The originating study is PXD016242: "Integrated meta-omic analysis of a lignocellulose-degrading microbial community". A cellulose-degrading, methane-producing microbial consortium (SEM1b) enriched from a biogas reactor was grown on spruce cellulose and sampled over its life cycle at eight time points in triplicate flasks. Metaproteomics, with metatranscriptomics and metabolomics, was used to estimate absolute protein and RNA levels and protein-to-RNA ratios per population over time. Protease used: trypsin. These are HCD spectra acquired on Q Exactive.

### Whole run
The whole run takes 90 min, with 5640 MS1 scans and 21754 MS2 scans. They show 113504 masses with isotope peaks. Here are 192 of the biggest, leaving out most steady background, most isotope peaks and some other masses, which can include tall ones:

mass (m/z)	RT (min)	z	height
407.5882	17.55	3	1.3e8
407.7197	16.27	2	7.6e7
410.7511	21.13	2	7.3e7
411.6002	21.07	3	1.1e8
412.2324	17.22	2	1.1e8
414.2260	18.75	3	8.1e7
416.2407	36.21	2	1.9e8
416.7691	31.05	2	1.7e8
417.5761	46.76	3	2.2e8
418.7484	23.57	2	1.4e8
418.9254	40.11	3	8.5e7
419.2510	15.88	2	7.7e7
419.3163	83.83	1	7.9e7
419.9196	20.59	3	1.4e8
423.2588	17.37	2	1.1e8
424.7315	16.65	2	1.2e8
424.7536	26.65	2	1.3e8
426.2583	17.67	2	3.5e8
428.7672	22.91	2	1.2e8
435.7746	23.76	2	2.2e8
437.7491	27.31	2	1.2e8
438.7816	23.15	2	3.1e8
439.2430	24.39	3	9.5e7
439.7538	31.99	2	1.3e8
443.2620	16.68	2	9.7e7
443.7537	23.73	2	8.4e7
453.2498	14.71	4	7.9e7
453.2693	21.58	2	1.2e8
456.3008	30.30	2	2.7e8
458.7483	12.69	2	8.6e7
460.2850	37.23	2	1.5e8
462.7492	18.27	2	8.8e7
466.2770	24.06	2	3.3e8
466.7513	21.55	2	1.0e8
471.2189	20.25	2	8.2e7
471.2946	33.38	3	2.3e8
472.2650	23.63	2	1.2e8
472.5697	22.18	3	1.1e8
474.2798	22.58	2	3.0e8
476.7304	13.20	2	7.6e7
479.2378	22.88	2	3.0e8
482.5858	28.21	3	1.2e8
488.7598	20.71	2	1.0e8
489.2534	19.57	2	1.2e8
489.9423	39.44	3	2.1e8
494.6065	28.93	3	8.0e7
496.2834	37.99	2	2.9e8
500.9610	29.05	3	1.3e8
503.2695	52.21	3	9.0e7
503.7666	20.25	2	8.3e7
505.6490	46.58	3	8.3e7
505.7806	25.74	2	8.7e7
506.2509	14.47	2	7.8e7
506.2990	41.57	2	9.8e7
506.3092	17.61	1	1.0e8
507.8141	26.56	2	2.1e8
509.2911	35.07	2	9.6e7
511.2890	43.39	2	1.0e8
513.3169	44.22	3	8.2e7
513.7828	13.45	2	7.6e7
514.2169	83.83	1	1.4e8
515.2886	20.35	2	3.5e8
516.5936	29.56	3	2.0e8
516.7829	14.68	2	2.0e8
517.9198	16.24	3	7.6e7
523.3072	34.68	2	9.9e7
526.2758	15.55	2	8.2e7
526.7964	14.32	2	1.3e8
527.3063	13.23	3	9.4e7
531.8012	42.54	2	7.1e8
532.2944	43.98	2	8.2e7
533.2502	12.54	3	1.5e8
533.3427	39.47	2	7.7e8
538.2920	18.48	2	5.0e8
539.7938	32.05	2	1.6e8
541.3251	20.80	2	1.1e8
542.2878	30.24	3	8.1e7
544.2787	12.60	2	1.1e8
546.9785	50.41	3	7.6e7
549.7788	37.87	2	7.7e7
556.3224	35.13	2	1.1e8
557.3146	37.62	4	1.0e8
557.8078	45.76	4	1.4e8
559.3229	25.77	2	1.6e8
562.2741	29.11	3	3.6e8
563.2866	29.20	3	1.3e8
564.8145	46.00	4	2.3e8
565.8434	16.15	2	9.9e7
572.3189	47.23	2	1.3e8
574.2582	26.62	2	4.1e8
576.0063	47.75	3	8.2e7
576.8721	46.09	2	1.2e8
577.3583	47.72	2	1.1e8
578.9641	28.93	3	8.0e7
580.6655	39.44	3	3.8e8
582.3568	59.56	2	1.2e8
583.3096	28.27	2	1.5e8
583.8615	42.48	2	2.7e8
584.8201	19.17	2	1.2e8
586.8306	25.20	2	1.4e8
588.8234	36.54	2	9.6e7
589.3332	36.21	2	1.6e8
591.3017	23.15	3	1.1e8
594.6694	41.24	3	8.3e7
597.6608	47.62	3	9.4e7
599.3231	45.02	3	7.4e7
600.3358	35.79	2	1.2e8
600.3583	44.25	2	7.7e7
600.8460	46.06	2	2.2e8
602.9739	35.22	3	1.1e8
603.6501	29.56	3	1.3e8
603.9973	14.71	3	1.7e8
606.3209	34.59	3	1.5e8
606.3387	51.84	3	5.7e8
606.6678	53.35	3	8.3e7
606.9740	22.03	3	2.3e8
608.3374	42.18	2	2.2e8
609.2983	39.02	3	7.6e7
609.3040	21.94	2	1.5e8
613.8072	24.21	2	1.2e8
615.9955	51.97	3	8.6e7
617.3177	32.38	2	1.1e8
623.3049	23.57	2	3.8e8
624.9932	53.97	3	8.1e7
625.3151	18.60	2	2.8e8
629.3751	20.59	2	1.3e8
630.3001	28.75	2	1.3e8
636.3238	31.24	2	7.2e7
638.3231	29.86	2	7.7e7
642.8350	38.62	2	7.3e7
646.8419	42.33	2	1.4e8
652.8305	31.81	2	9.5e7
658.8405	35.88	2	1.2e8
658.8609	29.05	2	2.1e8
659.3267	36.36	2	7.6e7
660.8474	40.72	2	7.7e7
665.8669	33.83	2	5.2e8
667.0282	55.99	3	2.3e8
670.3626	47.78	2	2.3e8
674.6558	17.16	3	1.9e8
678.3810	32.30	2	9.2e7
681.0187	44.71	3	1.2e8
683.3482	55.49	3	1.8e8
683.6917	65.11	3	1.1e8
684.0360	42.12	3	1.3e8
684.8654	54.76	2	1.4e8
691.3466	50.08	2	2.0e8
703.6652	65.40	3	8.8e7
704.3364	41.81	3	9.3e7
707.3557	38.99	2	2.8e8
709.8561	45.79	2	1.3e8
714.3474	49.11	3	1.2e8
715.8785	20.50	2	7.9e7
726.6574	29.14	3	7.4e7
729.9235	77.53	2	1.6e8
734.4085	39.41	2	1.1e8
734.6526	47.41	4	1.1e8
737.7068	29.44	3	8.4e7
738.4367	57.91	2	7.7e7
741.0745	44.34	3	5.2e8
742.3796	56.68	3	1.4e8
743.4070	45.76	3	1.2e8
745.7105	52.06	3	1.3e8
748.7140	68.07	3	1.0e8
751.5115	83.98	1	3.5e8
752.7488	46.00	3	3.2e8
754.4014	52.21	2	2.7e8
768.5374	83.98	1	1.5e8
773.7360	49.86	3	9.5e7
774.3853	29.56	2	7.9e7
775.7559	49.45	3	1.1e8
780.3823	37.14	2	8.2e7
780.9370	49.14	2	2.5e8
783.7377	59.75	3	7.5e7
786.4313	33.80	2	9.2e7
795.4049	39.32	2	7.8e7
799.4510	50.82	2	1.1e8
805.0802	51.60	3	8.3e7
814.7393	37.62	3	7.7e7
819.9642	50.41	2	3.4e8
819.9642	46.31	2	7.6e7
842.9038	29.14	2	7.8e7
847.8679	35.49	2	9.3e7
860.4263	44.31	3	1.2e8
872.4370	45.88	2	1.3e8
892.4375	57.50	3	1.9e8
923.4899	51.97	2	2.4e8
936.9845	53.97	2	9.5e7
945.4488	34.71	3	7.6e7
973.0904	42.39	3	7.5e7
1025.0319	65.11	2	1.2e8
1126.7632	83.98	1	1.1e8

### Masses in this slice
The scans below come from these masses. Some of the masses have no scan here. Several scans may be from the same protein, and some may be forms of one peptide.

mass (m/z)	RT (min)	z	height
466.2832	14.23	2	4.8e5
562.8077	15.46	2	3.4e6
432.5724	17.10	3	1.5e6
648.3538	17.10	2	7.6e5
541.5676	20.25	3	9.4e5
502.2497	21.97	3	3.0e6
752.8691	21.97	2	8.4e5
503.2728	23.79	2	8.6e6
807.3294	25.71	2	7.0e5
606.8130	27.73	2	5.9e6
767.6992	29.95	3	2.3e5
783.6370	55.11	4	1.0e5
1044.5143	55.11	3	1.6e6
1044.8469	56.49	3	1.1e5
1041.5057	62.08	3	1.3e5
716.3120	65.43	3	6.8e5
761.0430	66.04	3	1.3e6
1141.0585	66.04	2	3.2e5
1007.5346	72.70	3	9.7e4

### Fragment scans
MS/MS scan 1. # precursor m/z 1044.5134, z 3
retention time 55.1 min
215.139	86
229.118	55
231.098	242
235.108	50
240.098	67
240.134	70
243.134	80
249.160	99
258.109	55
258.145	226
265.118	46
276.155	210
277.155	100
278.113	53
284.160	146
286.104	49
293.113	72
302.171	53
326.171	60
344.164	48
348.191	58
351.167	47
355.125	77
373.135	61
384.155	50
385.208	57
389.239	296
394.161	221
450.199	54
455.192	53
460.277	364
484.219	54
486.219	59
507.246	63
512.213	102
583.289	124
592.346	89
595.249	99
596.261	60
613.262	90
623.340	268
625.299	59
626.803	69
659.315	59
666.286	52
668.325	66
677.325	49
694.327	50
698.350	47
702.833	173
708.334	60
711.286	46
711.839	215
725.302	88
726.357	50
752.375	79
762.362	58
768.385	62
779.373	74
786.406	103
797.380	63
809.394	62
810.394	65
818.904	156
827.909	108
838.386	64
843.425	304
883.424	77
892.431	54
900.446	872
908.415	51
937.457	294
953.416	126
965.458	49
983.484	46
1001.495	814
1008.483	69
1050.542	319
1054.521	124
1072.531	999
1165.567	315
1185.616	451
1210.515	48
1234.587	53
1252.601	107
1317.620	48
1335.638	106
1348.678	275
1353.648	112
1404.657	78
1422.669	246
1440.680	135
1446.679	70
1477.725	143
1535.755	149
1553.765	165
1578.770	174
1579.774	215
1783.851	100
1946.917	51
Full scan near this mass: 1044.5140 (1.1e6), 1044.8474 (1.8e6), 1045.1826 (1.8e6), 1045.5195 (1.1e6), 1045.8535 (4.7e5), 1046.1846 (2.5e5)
Ion assignments: 276.16 y2, 389.24 y3, 460.28 y4, 623.34 y5, 786.41 y6, 843.43 y7, 900.45 y8, 1001.50 y9, 1072.53 y10, 1185.62 y11, 1348.68 y12, 1477.73 y13, 1578.77 y14, 592.35 b5, 752.38 b6, 809.39 b7, 937.46 b8, 1050.54 b9, 1165.57 b10, 583.29 b10 2+, 1252.60 b11, 626.80 b11 2+, 1353.65 b12, 677.33 b12 2+, 1440.68 b13, 1553.77 b14, 827.91 b15 2+, 1783.85 b16, 892.43 b16 2+, 1946.92 b17, 258.15 y2-H2O, 883.42 y8-NH3, 983.48 y9-H2O, 1054.52 y10-H2O, 1234.59 b11-H2O, 1335.64 b12-H2O, 668.33 b12-H2O 2+, 1422.67 b13-H2O, 711.84 b13-H2O 2+, 1535.76 b14-H2O, 818.90 b15-H2O 2+, 965.46 b17-NH3 2+, 215.14 IT internal, 229.12 ID internal, 231.10 TE internal, 235.11 YA internal, 243.13 LE internal, 249.16 YL-CO internal, 265.12 EY-CO internal, 277.16 YL internal, 278.11 GGY internal, 284.16 TSI-H2O internal, 293.11 EY internal, 302.17 TSI internal, 348.19 YLA internal, 384.16 GYY internal, 394.16 TEY internal, 455.19 GYYA internal, 507.25 ITEY internal, 810.39 b7 iso1, 1579.77 y14 iso1
Peptide: LVLEHC[Carbamidomethyl]GQIDSTSITEYLATGGYYALEK (99%)
Protein: NADH dehydrogenase (Quinone) (Cthe_0429, A3DCI8, Acetivibrio thermocellus)

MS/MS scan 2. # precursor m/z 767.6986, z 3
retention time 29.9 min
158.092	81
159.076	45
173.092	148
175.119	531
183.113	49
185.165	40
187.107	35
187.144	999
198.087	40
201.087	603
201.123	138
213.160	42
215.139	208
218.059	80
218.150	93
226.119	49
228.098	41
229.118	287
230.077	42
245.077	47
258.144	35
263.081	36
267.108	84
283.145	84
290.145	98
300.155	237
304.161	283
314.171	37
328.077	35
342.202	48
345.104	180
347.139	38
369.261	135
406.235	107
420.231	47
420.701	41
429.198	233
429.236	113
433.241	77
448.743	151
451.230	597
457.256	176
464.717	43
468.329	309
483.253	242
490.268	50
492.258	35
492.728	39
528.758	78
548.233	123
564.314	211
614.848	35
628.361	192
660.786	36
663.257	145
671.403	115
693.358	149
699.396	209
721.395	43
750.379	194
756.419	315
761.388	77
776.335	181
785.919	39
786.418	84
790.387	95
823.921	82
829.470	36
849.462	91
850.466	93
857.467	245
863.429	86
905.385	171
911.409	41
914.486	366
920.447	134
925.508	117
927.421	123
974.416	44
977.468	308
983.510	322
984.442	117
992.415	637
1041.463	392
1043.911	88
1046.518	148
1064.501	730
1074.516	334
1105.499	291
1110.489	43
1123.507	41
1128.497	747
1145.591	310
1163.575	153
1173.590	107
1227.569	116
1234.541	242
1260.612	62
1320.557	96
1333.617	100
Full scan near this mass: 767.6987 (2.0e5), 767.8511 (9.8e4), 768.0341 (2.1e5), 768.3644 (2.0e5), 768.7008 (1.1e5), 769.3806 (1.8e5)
Ion assignments: 175.12 y1, 304.16 y2, 451.23 y3, 226.12 y3 2+, 564.31 y4, 693.36 y5, 420.70 y6 2+, 927.42 y7, 984.44 y8, 492.73 y8 2+, 1041.46 y9, 1128.50 y10, 1227.57 y11, 369.26 b3, 468.33 b4, 628.36 b5, 699.40 b6, 756.42 b7, 857.47 b8, 429.24 b8 2+, 914.49 b9, 1074.52 b10, 1173.59 b11, 1260.61 b12, 158.09 y1-NH3, 863.43 y7-CH4SO, 920.45 y8-CH4SO, 977.47 y9-CH4SO, 1064.50 y10-CH4SO, 1110.49 y10-H2O, 1163.58 y11-CH4SO, 420.23 b8-H2O 2+, 448.74 b9-H2O 2+, 528.76 b10-H2O 2+, 671.40 a6, 829.47 a8, 1046.52 a10, 1145.59 a11, 347.14 C[Carbamidomethyl]VS internal
Peptide: RVLVC[Carbamidomethyl]AGTGC[Carbamidomethyl]VSGGSM[Oxidation]EIFER (99%)
Protein: NADH dehydrogenase (Quinone) (Cthe_0429, A3DCI8, Acetivibrio thermocellus)

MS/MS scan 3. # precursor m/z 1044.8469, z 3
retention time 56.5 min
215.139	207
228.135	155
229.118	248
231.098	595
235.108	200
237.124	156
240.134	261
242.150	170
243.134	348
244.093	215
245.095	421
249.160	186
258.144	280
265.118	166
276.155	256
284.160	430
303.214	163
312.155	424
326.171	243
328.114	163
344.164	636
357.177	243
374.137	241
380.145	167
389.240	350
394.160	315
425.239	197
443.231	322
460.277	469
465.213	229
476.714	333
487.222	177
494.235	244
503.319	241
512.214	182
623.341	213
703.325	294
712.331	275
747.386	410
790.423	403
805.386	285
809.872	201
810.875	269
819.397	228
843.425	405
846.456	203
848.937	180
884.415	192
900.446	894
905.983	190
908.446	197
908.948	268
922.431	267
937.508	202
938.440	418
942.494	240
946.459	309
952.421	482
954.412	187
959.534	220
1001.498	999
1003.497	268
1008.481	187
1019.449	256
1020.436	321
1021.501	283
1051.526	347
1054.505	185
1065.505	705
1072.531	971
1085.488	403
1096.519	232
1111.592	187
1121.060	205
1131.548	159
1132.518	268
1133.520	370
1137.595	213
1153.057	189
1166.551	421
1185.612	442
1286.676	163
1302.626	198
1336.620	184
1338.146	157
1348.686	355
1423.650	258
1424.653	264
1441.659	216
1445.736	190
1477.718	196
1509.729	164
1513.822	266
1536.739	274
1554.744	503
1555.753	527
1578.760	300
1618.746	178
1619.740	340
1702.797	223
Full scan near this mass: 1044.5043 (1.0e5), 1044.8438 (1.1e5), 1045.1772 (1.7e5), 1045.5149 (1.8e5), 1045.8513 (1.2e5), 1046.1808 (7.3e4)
Relative to scan 1, the neutral mass is about 1.00 Da heavier. Recurring here: that scan's y7, y8, y9, y10, y11, y12, y13 and y14. Shifted by that mass: that scan's b8 to 938.44, b9 to 1051.53, b10 to 1166.55, b13 to 1441.66, b14 to 1554.74.
Ion assignments: 276.16 y2, 389.24 y3, 460.28 y4, 623.34 y5, 843.43 y7, 900.45 y8, 1001.50 y9, 1072.53 y10, 1185.61 y11, 1348.69 y12, 1477.72 y13, 1578.76 y14, 938.44 b8, 1051.53 b9, 1166.55 b10, 1441.66 b13, 1554.74 b14, 258.14 y2-H2O, 1336.62 b12-H2O, 1423.65 b13-H2O, 712.33 b13-H2O 2+, 1536.74 b14-H2O, 819.40 b15-H2O 2+, 884.42 b16-NH3 2+, 394.16 TEY internal, 1424.65 b13-H2O iso1, 1555.75 b14 iso1
Peptide: LVLEHC[Carbamidomethyl]GQ[Deamidated]IDSTSITEYLATGGYYALEK (90%)
Protein: NADH dehydrogenase (Quinone) (Cthe_0429, A3DCI8, Acetivibrio thermocellus)

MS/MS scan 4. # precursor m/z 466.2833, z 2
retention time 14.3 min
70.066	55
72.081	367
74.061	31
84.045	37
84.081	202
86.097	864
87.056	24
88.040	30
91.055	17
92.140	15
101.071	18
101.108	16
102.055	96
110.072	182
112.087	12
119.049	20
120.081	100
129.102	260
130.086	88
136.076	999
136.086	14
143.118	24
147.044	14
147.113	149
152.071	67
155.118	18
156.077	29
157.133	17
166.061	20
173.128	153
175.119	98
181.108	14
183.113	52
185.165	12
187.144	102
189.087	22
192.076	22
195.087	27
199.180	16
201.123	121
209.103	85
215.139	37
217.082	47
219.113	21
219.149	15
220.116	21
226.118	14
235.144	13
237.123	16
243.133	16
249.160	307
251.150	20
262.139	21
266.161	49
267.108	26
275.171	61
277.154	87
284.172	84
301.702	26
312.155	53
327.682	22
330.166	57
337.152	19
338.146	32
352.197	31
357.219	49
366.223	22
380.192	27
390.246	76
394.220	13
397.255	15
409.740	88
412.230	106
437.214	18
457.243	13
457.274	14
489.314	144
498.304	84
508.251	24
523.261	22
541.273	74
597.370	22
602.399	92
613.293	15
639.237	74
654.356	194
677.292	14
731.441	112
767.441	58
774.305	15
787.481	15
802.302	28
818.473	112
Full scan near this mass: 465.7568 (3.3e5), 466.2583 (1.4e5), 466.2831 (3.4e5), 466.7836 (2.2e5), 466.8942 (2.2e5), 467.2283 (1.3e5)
Ion assignments: 175.12 y1, 390.25 y3, 489.31 y4, 602.40 y5, 301.70 y5 2+, 731.44 y6, 366.22 y6 2+, 818.47 y7, 409.74 y7 2+, 201.12 b2, 330.17 b3, 357.22 y6-H2O 2+, 183.11 b2-H2O, 312.16 b3-H2O, 173.13 a2, 457.27 parent-H2O 2+, 72.08 Imm-V, 84.05 Imm-E-H2O, 84.08 Imm-K-NH3, 86.10 Imm-L/I, 101.11 Imm-K, 102.06 Imm-E, 112.09 Imm-R-NH3
Peptide: LSELVSKR (85%)
Protein: NADH dehydrogenase (Quinone) (Cthe_0429, A3DCI8, Acetivibrio thermocellus)

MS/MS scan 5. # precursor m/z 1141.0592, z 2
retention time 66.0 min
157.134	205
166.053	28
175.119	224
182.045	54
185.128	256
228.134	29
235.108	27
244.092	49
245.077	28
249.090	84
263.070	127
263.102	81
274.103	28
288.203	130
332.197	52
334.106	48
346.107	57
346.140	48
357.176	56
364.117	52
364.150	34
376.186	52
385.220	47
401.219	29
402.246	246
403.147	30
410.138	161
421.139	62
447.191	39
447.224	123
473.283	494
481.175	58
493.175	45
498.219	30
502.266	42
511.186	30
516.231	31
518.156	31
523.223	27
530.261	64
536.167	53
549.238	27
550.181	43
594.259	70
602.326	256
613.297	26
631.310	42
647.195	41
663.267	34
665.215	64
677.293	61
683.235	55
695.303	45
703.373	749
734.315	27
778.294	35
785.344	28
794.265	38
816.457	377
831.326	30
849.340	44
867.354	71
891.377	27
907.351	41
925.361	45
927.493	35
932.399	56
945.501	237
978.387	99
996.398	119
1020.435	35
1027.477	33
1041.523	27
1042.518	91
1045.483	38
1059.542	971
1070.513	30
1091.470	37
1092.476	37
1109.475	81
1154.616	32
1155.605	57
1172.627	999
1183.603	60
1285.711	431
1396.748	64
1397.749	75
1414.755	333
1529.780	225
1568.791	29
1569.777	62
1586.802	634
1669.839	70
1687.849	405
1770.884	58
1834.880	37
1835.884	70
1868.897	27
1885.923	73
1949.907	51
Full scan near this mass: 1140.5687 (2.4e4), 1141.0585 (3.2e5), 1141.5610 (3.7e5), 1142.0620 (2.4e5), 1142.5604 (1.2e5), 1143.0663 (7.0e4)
Ion assignments: 175.12 y1, 288.20 y2, 402.25 y3, 473.28 y4, 602.33 y5, 703.37 y6, 816.46 y7, 945.50 y8, 1059.54 y9, 1172.63 y10, 1285.71 y11, 1414.76 y12, 1529.78 y13, 1586.80 y14, 1687.85 y15, 1834.88 y16, 1949.91 y17, 185.13 b2, 332.20 b3, 447.22 b4, 594.26 b5, 695.30 b6, 867.35 b8, 996.40 b9, 1109.48 b10, 385.22 y3-NH3, 927.49 y8-H2O, 1041.52 y9-H2O, 1042.52 y9-NH3, 1154.62 y10-H2O, 1155.61 y10-NH3, 1396.75 y12-H2O, 1568.79 y14-H2O, 1569.78 y14-NH3, 1669.84 y15-H2O, 1770.88 y16-CH4SO, 1885.92 y17-CH4SO, 530.26 b5-CH4SO, 631.31 b6-CH4SO, 677.29 b6-H2O, 734.32 b7-H2O, 849.34 b8-H2O, 932.40 b9-CH4SO, 978.39 b9-H2O, 1045.48 b10-CH4SO, 1091.47 b10-H2O, 157.13 a2, 228.13 IN internal, 235.11 FD-CO internal, 244.09 NE internal, 245.08 DE internal, 249.09 M[Oxidation]T internal, 263.07 DM[Oxidation] internal, 263.10 FD internal, 274.10 TGD internal, 346.11 DM[Oxidation]T-H2O internal, 357.18 INE internal, 364.12 DM[Oxidation]T internal, 376.19 LFD internal, 403.15 TGDE internal, 410.14 FDM[Oxidation] internal, 421.14 DM[Oxidation]TG internal, 511.19 FDM[Oxidation]T internal, 523.22 LFDM[Oxidation] internal, 1092.48 b10-H2O iso1, 1397.75 y12-H2O iso1, 1835.88 y16 iso1
Peptide: ALFDM[Oxidation]TGDEIINEITEANLR (99%)
Protein: NADH dehydrogenase (Quinone) (Cthe_0429, A3DCI8, Acetivibrio thermocellus)

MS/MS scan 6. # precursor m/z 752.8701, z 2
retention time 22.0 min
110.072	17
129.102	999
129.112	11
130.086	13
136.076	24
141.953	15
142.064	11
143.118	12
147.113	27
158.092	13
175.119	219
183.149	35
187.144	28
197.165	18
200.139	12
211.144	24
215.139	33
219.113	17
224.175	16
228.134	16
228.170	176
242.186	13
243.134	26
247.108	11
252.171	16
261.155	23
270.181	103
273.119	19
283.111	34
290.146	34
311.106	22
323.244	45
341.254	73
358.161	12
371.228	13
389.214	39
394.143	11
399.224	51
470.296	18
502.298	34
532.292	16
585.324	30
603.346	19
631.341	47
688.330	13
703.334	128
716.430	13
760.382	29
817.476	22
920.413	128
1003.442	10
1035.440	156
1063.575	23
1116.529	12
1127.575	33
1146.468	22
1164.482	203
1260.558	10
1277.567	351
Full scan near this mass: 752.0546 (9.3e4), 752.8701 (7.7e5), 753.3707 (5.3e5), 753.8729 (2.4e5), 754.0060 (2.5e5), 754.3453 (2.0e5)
Ion assignments: 175.12 y1, 290.15 y2, 389.21 y3, 502.30 y4, 631.34 y5, 760.38 y6, 920.41 y7, 1035.44 y8, 1164.48 y9, 1277.57 y10, 703.33 y11 2+, 228.17 b2, 341.25 b3, 470.30 b4, 585.32 b5, 1003.44 b8, 1116.53 b9, 158.09 y1-NH3, 273.12 y2-NH3, 1146.47 y9-H2O, 211.14 b2-NH3, 323.24 b3-H2O, 215.14 LE-CO internal, 242.19 KL internal, 243.13 LE internal, 358.16 LED internal, 371.23 KLE internal, 129.11 Imm-R
Peptide: VKLEDC[Carbamidomethyl]EEIVDR (99%)
Protein: NADH dehydrogenase (Quinone) (Cthe_0429, A3DCI8, Acetivibrio thermocellus)

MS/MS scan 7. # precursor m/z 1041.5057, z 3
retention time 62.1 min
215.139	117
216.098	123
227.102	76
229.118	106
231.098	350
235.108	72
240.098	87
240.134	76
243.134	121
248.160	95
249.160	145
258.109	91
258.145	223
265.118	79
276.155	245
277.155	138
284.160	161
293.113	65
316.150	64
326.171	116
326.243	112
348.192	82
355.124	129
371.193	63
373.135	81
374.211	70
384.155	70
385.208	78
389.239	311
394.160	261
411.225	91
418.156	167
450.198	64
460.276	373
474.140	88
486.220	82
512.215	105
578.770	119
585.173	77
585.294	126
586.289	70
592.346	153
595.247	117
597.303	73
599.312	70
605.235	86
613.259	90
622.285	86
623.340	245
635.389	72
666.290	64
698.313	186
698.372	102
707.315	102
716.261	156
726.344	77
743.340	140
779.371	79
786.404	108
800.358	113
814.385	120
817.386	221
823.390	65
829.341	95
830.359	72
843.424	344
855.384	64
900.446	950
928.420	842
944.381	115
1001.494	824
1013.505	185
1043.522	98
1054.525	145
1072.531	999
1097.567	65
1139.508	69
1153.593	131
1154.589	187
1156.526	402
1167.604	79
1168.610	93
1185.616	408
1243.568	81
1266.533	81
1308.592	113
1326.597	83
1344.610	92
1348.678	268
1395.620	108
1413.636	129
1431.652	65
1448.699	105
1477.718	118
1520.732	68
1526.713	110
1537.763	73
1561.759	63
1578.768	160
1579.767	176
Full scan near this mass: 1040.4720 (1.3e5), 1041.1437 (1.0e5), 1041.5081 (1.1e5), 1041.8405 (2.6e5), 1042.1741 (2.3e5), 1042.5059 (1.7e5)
Compared with scan 1, this peptide measures about 9.02 Da lighter. Shared peaks include scan 1's y7, y8, y9, y10, y11, y12, y13 and y14. Shifted by that mass, divided by the ion's charge: scan 1's b6 to 743.34, b7 to 800.36, b8 to 928.42, b10 to 1156.53, b10 2+ to 578.77.
Ion assignments: 276.16 y2, 389.24 y3, 460.28 y4, 623.34 y5, 786.40 y6, 843.42 y7, 900.45 y8, 1001.49 y9, 1072.53 y10, 1185.62 y11, 1348.68 y12, 1477.72 y13, 1578.77 y14, 326.24 b3, 592.35 b5, 743.34 b6, 800.36 b7, 928.42 b8, 1156.53 b10, 578.77 b10 2+, 1243.57 b11, 622.29 b11 2+, 1344.61 b12, 1431.65 b13, 823.39 b15 2+, 258.15 y2-H2O, 1054.53 y10-H2O, 1167.60 y11-H2O, 1139.51 b10-NH3, 1326.60 b12-H2O, 1413.64 b13-H2O, 707.32 b13-H2O 2+, 1526.71 b14-H2O, 814.39 b15-H2O 2+, 215.14 IT internal, 216.10 TGG internal, 229.12 ID internal, 231.10 TE internal, 235.11 YA internal, 243.13 LE internal, 249.16 YL-CO internal, 265.12 EY-CO internal, 277.16 YL internal, 293.11 EY internal, 316.15 IDS internal, 348.19 YLA internal, 384.16 GYY internal, 394.16 TEY internal, 474.14 HC[Trioxidation]GQ internal, 1168.61 y11-H2O iso1, 1579.77 y14 iso1
Peptide: LVLEHC[Trioxidation]GQIDSTSITEYLATGGYYALEK (90%)
Protein: NADH dehydrogenase (Quinone) (Cthe_0429, A3DCI8, Acetivibrio thermocellus)

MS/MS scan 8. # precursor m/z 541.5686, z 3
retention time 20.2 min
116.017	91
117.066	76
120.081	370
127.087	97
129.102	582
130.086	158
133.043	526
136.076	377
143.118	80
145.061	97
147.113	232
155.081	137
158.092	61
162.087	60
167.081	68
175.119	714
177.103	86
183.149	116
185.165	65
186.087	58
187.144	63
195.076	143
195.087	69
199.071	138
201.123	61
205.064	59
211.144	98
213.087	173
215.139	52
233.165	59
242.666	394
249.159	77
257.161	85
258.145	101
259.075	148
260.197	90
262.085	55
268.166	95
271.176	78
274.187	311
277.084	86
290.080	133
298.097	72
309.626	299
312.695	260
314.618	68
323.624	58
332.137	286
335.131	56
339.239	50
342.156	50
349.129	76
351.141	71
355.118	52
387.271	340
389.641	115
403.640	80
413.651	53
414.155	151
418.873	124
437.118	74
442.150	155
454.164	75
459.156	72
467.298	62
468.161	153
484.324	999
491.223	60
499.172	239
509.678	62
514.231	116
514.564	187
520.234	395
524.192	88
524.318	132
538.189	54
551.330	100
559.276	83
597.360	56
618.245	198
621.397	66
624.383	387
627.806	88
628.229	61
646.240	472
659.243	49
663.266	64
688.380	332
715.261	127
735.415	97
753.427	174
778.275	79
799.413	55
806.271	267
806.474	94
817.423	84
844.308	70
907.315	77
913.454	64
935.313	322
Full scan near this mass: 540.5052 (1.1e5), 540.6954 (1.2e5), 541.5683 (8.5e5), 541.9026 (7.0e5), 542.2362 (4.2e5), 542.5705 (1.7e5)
Ion assignments: 175.12 y1, 274.19 y2, 387.27 y3, 484.32 y4, 242.67 y4 2+, 271.18 y5 2+, 688.38 y6, 817.42 y7, 145.06 b2, 442.15 b4, 499.17 b5, 646.24 b6, 323.62 b6 2+, 806.27 b7, 403.64 b7 2+, 935.31 b8, 468.16 b8 2+, 158.09 y1-NH3, 257.16 y2-NH3, 467.30 y4-NH3, 524.32 y5-NH3, 624.38 y6-CH4SO, 753.43 y7-CH4SO, 799.41 y7-H2O, 913.45 y8-CH4SO, 628.23 b6-H2O, 314.62 b6-H2O 2+, 459.16 b8-H2O 2+, 117.07 a2, 414.16 a4, 618.25 a6, 778.28 a7, 907.32 a8, 520.23 parent-CH4SO 3+, 127.09 GP-CO internal, 155.08 GP internal, 183.15 PL-CO internal, 195.09 HG internal, 205.06 M[Oxidation]G internal, 211.14 PL internal, 259.08 EM[Oxidation]-H2O internal, 262.09 C[Carbamidomethyl]E-CO internal, 268.17 GPL internal, 277.08 EM[Oxidation] internal, 290.08 C[Carbamidomethyl]E internal, 298.10 C[Carbamidomethyl]H internal, 342.16 HGF internal, 355.12 GC[Carbamidomethyl]H internal, 437.12 C[Carbamidomethyl]EM[Oxidation] internal, 120.08 Imm-F, 133.04 Imm-C(cam)
Peptide: SGC[Carbamidomethyl]HGFC[Carbamidomethyl]EM[Oxidation]GPLVR (99%)
Protein: NADH dehydrogenase (Quinone) (Cthe_0429, A3DCI8, Acetivibrio thermocellus)

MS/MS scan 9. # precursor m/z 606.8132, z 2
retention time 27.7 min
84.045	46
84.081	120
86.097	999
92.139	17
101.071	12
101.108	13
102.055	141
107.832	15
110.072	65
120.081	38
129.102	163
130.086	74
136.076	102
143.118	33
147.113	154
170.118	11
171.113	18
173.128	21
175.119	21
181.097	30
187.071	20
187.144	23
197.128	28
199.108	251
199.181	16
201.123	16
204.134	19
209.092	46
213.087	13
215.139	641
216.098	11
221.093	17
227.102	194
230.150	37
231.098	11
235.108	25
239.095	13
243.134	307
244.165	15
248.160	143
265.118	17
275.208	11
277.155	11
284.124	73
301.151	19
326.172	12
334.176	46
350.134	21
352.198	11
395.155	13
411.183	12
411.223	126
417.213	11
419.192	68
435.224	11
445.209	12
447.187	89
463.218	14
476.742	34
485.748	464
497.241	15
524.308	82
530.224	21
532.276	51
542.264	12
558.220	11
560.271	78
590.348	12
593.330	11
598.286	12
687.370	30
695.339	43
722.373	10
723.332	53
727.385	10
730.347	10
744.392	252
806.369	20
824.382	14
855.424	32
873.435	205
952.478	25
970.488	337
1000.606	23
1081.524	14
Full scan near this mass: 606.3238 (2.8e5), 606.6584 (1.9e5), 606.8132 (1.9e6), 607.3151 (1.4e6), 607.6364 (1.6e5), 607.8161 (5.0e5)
Ion assignments: 147.11 y1, 248.16 y2, 411.22 y3, 524.31 y4, 687.37 y5, 744.39 y6, 873.44 y7, 970.49 y8, 485.75 y8 2+, 243.13 b2, 129.10 y1-H2O, 130.09 y1-NH3, 230.15 y2-H2O, 855.42 y7-H2O, 952.48 y8-H2O, 476.74 y8-H2O 2+, 1081.52 y9-H2O, 215.14 a2, 187.07 EG internal, 199.11 EP-CO internal, 209.09 EP-H2O internal, 221.09 GY internal, 227.10 EP internal, 265.12 YT internal, 277.16 YL internal, 284.12 PEG internal, 334.18 GYL internal, 350.13 EGY internal, 447.19 PEGY internal, 463.22 EGYL internal, 497.24 GYLY internal, 560.27 PEGYL internal, 723.33 PEGYLY internal, 84.05 Imm-E-H2O, 84.08 Imm-K-NH3, 86.10 Imm-L/I, 101.11 Imm-K, 102.06 Imm-E, 136.08 Imm-Y
Peptide: IEPEGYLYTK (99%)
Protein: NADH dehydrogenase (Quinone) (Cthe_0429, A3DCI8, Acetivibrio thermocellus)

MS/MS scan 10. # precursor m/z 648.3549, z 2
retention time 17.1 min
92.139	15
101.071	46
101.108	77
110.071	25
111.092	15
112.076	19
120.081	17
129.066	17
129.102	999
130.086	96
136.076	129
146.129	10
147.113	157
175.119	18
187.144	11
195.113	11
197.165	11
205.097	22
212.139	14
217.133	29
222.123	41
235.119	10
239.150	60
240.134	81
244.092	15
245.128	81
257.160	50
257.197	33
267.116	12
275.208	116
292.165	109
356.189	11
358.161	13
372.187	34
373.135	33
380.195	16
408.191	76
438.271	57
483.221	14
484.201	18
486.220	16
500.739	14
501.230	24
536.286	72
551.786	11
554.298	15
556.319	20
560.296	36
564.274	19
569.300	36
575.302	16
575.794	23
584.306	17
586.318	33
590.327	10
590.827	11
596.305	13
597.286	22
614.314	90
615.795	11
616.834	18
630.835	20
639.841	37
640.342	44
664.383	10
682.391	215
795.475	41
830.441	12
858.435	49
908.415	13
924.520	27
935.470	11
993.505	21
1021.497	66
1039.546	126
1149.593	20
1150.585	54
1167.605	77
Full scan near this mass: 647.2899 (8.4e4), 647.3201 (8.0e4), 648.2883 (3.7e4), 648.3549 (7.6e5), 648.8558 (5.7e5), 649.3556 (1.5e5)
Ion assignments: 147.11 y1, 275.21 y2, 438.27 y3, 682.39 y5, 795.48 y6, 924.52 y7, 1039.55 y8, 1167.61 y9, 584.31 y9 2+, 257.16 b2, 372.19 b3, 501.23 b4, 614.31 b5, 356.19 b6 2+, 858.44 b7, 1021.50 b8, 1149.59 b9, 575.30 b9 2+, 129.10 y1-H2O, 130.09 y1-NH3, 257.20 y2-H2O, 1150.59 y9-NH3, 575.79 y9-NH3 2+, 239.15 b2-H2O, 240.13 b2-NH3, 483.22 b4-H2O, 484.20 b4-NH3, 596.31 b5-H2O, 597.29 b5-NH3, 101.11 a1, 586.32 a5, 830.44 a7, 993.51 a8, 639.84 parent-NH3 2+, 217.13 PF-CO internal, 244.09 QD internal, 245.13 PF internal, 292.17 YK internal, 358.16 DEI internal, 373.14 QDE internal, 408.19 PFY internal, 486.22 QDEI internal, 536.29 PFYK internal, 101.07 Imm-Q, 120.08 Imm-F, 136.08 Imm-Y, 640.34 parent-NH3 2+ iso1
Peptide: KQDEIPFYKK (99%)
Protein: NADH dehydrogenase (Quinone) (Cthe_0429, A3DCI8, Acetivibrio thermocellus)

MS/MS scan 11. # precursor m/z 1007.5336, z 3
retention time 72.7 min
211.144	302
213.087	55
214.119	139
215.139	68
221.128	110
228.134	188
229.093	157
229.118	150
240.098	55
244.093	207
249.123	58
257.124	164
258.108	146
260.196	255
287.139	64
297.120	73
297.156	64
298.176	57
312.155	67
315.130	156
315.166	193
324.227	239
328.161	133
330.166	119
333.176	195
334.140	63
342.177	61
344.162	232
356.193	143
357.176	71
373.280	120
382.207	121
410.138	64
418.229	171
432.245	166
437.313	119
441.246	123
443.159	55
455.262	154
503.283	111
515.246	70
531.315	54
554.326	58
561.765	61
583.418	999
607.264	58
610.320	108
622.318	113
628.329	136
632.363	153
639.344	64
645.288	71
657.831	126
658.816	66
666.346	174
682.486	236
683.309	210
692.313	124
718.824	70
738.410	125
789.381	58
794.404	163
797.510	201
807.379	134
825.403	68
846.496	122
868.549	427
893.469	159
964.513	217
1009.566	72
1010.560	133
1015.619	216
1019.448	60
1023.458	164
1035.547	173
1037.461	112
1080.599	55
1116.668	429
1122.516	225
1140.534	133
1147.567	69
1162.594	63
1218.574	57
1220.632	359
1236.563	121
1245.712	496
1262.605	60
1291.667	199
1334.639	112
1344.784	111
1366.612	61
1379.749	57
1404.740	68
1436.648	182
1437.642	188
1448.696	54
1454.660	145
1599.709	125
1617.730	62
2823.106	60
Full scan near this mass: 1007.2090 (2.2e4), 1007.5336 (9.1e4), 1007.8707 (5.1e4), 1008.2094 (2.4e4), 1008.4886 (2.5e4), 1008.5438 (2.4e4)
Ion assignments: 260.20 y2, 373.28 y3, 583.42 y5, 682.49 y6, 797.51 y7, 868.55 y8, 1015.62 y9, 1116.67 y10, 1245.71 y11, 1344.78 y12, 330.17 b3, 515.25 b5, 628.33 b6, 1037.46 b9, 1334.64 b12, 312.16 b3-H2O, 610.32 b6-H2O, 1019.45 b9-H2O, 297.12 EQG-H2O internal, 298.18 PTV internal, 315.13 EQG internal, 324.23 PLI internal, 328.16 NNV internal, 334.14 FAN[Deamidated] internal, 342.18 LNN internal, 357.18 VEQ internal, 410.14 FDM[Oxidation] internal, 437.31 PLII internal, 441.25 VLNN internal, 639.34 PTVLNN internal
Peptide: TVEQGLFDM[Oxidation]PTVLNNVETFAN[Deamidated]VPLIIK isolated at M+1 (85%)
Protein: NADH dehydrogenase (Quinone) (Cthe_0429, A3DCI8, Acetivibrio thermocellus)

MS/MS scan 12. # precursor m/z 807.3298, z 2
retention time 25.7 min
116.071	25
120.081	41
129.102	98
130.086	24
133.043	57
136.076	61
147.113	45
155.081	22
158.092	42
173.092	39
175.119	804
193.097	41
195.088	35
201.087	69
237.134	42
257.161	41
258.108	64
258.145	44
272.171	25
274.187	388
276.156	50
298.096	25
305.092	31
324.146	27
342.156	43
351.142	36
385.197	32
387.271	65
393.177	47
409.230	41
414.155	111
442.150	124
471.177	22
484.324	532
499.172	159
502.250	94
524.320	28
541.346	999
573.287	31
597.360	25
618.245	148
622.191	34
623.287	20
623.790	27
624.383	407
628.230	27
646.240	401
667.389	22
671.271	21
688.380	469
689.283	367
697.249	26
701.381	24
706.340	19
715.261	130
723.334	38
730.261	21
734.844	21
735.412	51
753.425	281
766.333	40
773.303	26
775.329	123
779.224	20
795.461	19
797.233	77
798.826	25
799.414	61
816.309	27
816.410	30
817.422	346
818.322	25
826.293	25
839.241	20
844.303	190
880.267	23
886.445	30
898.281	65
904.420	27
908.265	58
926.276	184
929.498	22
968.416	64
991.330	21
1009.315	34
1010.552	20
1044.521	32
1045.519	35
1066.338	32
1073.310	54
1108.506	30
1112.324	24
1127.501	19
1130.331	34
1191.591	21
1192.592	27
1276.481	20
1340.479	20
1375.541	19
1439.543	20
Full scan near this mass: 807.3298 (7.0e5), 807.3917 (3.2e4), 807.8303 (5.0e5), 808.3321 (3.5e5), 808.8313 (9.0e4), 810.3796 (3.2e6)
Compared with scan 8, the neutral mass is about 9.04 Da lighter. Recurring here: that scan's b5, b6, y1, y2, y3, y4, y6 and y7. Moved by the same mass: scan 8's b7 to 797.23, b8 to 926.28.
Ion assignments: 175.12 y1, 274.19 y2, 387.27 y3, 484.32 y4, 541.35 y5, 688.38 y6, 817.42 y7, 968.42 y8, 305.09 b3, 442.15 b4, 499.17 b5, 646.24 b6, 797.23 b7, 926.28 b8, 1073.31 b9, 1130.33 b10, 1340.48 b12, 1439.54 b13, 158.09 y1-NH3, 257.16 y2-NH3, 524.32 y5-NH3, 624.38 y6-CH4SO, 753.43 y7-CH4SO, 799.41 y7-H2O, 904.42 y8-CH4SO, 1108.51 y10-CH4SO, 628.23 b6-H2O, 779.22 b7-H2O, 908.27 b8-H2O, 1009.32 b9-CH4SO, 1066.34 b10-CH4SO, 1112.32 b10-H2O, 1375.54 b13-CH4SO, 414.16 a4, 471.18 a5, 618.25 a6, 898.28 a8, 775.33 parent-CH4SO 2+, 155.08 GP internal, 195.09 HG internal, 298.10 C[Carbamidomethyl]H internal, 342.16 HGF internal, 120.08 Imm-F, 133.04 Imm-C(cam)
Peptide: SGC[Carbamidomethyl]HGFC[Trioxidation]EM[Oxidation]GPLVR (90%)
Protein: NADH dehydrogenase (Quinone) (Cthe_0429, A3DCI8, Acetivibrio thermocellus)

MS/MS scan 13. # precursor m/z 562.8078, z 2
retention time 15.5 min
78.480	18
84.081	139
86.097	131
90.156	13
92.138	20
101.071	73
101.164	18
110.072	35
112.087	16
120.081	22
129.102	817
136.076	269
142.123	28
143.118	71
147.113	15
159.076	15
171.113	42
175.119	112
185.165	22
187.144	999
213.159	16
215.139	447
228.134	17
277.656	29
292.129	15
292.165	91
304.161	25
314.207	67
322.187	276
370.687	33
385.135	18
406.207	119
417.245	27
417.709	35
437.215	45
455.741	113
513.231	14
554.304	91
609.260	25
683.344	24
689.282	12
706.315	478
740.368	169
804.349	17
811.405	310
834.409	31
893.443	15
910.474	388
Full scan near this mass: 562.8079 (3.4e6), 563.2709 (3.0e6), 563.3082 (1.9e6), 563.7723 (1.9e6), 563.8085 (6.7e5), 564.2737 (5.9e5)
Ion assignments: 175.12 y1, 304.16 y2, 417.25 y3, 554.30 y4, 683.34 y5, 740.37 y6, 370.69 y6 2+, 811.41 y7, 406.21 y7 2+, 910.47 y8, 455.74 y8 2+, 215.14 b2, 314.21 b3, 893.44 y8-NH3, 187.14 a2, 143.12 VA-CO internal, 171.11 VA internal, 185.17 IV-CO internal, 213.16 IV internal, 228.13 VAG internal, 86.10 Imm-L/I, 110.07 Imm-H, 112.09 Imm-R-NH3
Peptide: TIVAGEHIER (99%)
Protein: NADH dehydrogenase (Quinone) (Cthe_0429, A3DCI8, Acetivibrio thermocellus)
Further peaks fit a co-eluting peptide: AGYKPGDDFR, 2+, precursor 563.27. Ions: 292.13 b3, 322.19 y2, 437.22 y3, 609.26 y5, 706.32 y6, 804.35 b8, 834.41 y7

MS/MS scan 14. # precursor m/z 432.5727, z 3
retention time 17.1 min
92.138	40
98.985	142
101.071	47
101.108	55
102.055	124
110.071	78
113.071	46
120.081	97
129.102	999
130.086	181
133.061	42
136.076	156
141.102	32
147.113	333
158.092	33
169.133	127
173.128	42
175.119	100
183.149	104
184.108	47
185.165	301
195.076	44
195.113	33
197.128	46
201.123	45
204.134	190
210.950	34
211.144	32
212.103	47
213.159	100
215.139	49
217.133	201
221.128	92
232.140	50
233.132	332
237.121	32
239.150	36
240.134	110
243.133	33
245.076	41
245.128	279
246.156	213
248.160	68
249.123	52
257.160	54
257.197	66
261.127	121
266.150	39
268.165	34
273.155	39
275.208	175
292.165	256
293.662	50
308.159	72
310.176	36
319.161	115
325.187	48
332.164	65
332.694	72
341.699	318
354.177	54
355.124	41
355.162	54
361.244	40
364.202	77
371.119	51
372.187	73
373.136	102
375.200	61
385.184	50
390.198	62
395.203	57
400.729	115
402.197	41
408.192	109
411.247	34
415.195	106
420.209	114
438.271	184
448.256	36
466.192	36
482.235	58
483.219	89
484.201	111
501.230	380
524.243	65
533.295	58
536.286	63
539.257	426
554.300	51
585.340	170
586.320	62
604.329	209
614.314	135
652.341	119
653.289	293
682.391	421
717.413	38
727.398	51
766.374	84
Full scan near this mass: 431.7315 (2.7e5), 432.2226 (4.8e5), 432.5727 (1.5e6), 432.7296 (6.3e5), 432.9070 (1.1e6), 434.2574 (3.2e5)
Same neutral mass as scan 10, at another charge and at about the same time. Recurring here: that scan's b2, b3, b4, b5, y1, y2, y3 and y5.
Ion assignments: 147.11 y1, 275.21 y2, 438.27 y3, 585.34 y4, 682.39 y5, 341.70 y5 2+, 257.16 b2, 372.19 b3, 501.23 b4, 614.31 b5, 129.10 y1-H2O, 130.09 y1-NH3, 257.20 y2-H2O, 239.15 b2-H2O, 240.13 b2-NH3, 120.08 b2-H2O 2+, 354.18 b3-H2O, 355.16 b3-NH3, 483.22 b4-H2O, 484.20 b4-NH3, 101.11 a1, 586.32 a5, 355.12 QDE-H2O internal, 373.14 QDE internal, 408.19 PFY internal, 536.29 PFYK internal, 101.07 Imm-Q, 102.06 Imm-E, 136.08 Imm-Y
Peptide: KQDEIPFYKK (99%)
Protein: NADH dehydrogenase (Quinone) (Cthe_0429, A3DCI8, Acetivibrio thermocellus)

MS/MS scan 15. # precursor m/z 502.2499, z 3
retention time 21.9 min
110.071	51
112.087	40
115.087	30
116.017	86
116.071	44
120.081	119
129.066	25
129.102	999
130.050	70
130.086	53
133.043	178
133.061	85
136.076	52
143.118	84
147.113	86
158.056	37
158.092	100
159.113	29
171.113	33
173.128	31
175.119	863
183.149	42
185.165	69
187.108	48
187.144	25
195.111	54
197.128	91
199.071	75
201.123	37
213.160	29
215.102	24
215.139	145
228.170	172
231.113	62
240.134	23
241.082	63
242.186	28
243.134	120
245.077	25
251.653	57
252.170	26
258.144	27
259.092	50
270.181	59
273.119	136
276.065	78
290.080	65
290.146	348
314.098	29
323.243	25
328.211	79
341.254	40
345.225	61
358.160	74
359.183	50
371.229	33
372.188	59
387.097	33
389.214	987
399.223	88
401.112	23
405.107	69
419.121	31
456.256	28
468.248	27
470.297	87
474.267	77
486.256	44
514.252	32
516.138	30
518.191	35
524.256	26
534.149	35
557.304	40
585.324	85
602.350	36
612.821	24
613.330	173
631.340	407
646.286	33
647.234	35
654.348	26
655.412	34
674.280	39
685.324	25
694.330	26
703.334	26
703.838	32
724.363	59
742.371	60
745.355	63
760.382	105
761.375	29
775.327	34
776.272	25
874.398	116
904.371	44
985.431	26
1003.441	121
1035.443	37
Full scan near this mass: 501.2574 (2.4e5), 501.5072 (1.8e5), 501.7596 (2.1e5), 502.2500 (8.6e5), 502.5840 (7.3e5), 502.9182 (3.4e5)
Same neutral mass as scan 6, in a different charge state and at about the same time. The peaks in common include that scan's b8, y1, y2, y3, y5, y6, y8 and y11 2+.
Ion assignments: 175.12 y1, 290.15 y2, 389.21 y3, 195.11 y3 2+, 251.65 y4 2+, 631.34 y5, 760.38 y6, 1035.44 y8, 703.33 y11 2+, 228.17 b2, 341.25 b3, 470.30 b4, 585.32 b5, 745.36 b6, 874.40 b7, 1003.44 b8, 158.09 y1-NH3, 273.12 y2-NH3, 372.19 y3-NH3, 613.33 y5-H2O, 742.37 y6-H2O, 694.33 y11-H2O 2+, 323.24 b3-H2O, 985.43 b8-H2O, 185.17 IV-CO internal, 187.11 VD-CO internal, 213.16 IV internal, 215.10 VD internal, 215.14 LE-CO internal, 241.08 EE-H2O internal, 242.19 KL internal, 243.13 LE internal, 245.08 ED internal, 259.09 EE internal, 276.07 DC[Carbamidomethyl] internal, 290.08 C[Carbamidomethyl]E internal, 358.16 LED internal, 371.23 KLE internal, 387.10 EDC[Carbamidomethyl]-H2O internal, 401.11 C[Carbamidomethyl]EE-H2O internal, 405.11 EDC[Carbamidomethyl] internal, 419.12 C[Carbamidomethyl]EE internal, 486.26 KLED internal, 518.19 LEDC[Carbamidomethyl] internal, 534.15 EDC[Carbamidomethyl]E internal, 112.09 Imm-R-NH3, 133.04 Imm-C(cam), 703.84 y11 2+ iso1
Peptide: VKLEDC[Carbamidomethyl]EEIVDR (99%)
Protein: NADH dehydrogenase (Quinone) (Cthe_0429, A3DCI8, Acetivibrio thermocellus)

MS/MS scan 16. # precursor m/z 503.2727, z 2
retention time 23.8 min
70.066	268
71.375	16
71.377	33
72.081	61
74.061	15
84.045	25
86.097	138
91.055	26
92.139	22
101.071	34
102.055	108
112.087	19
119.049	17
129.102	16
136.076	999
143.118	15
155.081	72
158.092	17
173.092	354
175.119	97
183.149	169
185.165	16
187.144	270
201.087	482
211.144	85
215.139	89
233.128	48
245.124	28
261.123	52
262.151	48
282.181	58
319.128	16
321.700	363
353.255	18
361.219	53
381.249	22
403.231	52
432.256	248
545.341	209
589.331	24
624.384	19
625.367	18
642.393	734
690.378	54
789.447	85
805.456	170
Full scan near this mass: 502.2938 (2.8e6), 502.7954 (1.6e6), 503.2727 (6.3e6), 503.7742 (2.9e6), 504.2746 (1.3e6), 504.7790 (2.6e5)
Ion assignments: 175.12 y1, 262.15 y2, 361.22 y3, 432.26 y4, 545.34 y5, 642.39 y6, 321.70 y6 2+, 805.46 y7, 403.23 y7 2+, 201.09 b2, 158.09 y1-NH3, 245.12 y2-NH3, 624.38 y6-H2O, 625.37 y6-NH3, 173.09 a2, 183.15 PL-CO internal, 211.14 PL internal, 233.13 YP-CO internal, 261.12 YP internal, 282.18 PLA internal, 381.25 PLAV internal, 70.07 Imm-P, 72.08 Imm-V, 84.05 Imm-E-H2O, 86.10 Imm-L/I, 102.06 Imm-E, 112.09 Imm-R-NH3, 136.08 Imm-Y
Peptide: AEYPLAVSR (99%)
Protein: NADH dehydrogenase (Quinone) (Cthe_0429, A3DCI8, Acetivibrio thermocellus)

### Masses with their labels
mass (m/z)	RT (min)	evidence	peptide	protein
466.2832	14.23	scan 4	LSELVSKR	NADH dehydrogenase (Quinone) (A3DCI8)
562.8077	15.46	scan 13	TIVAGEHIER	NADH dehydrogenase (Quinone) (A3DCI8)
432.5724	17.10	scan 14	KQDEIPFYKK	NADH dehydrogenase (Quinone) (A3DCI8)
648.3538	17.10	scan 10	KQDEIPFYKK	NADH dehydrogenase (Quinone) (A3DCI8)
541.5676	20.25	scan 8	SGC[Carbamidomethyl]HGFC[Carbamidomethyl]EM[Oxidation]GPLVR	NADH dehydrogenase (Quinone) (A3DCI8)
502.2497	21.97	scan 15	VKLEDC[Carbamidomethyl]EEIVDR	NADH dehydrogenase (Quinone) (A3DCI8)
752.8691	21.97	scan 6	VKLEDC[Carbamidomethyl]EEIVDR	NADH dehydrogenase (Quinone) (A3DCI8)
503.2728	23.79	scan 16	AEYPLAVSR	NADH dehydrogenase (Quinone) (A3DCI8)
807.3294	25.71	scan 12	SGC[Carbamidomethyl]HGFC[Trioxidation]EM[Oxidation]GPLVR	NADH dehydrogenase (Quinone) (A3DCI8)
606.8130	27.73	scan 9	IEPEGYLYTK	NADH dehydrogenase (Quinone) (A3DCI8)
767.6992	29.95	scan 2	RVLVC[Carbamidomethyl]AGTGC[Carbamidomethyl]VSGGSM[Oxidation]EIFER	NADH dehydrogenase (Quinone) (A3DCI8)
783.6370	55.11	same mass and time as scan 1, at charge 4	LVLEHC[Carbamidomethyl]GQIDSTSITEYLATGGYYALEK	NADH dehydrogenase (Quinone) (A3DCI8)
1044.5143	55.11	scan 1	LVLEHC[Carbamidomethyl]GQIDSTSITEYLATGGYYALEK	NADH dehydrogenase (Quinone) (A3DCI8)
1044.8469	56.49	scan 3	LVLEHC[Carbamidomethyl]GQ[Deamidated]IDSTSITEYLATGGYYALEK	NADH dehydrogenase (Quinone) (A3DCI8)
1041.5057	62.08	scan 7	LVLEHC[Trioxidation]GQIDSTSITEYLATGGYYALEK	NADH dehydrogenase (Quinone) (A3DCI8)
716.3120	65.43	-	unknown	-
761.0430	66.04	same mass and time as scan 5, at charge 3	ALFDM[Oxidation]TGDEIINEITEANLR	NADH dehydrogenase (Quinone) (A3DCI8)
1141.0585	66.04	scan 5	ALFDM[Oxidation]TGDEIINEITEANLR	NADH dehydrogenase (Quinone) (A3DCI8)
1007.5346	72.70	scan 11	TVEQGLFDM[Oxidation]PTVLNNVETFAN[Deamidated]VPLIIK isolated at M+1	NADH dehydrogenase (Quinone) (A3DCI8)

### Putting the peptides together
- Scans 1, 2, 3, 4, 5, 6, 7, 8, 9, 10, 11, 12, 13, 14, 15 and 16: 11 peptides of NADH dehydrogenase (Quinone) (Cthe_0429, A3DCI8, Acetivibrio thermocellus). These scans cover residues 25-53, 75-120, 132-141, 145-192, 265-273 and 335-361 of its 624 residues.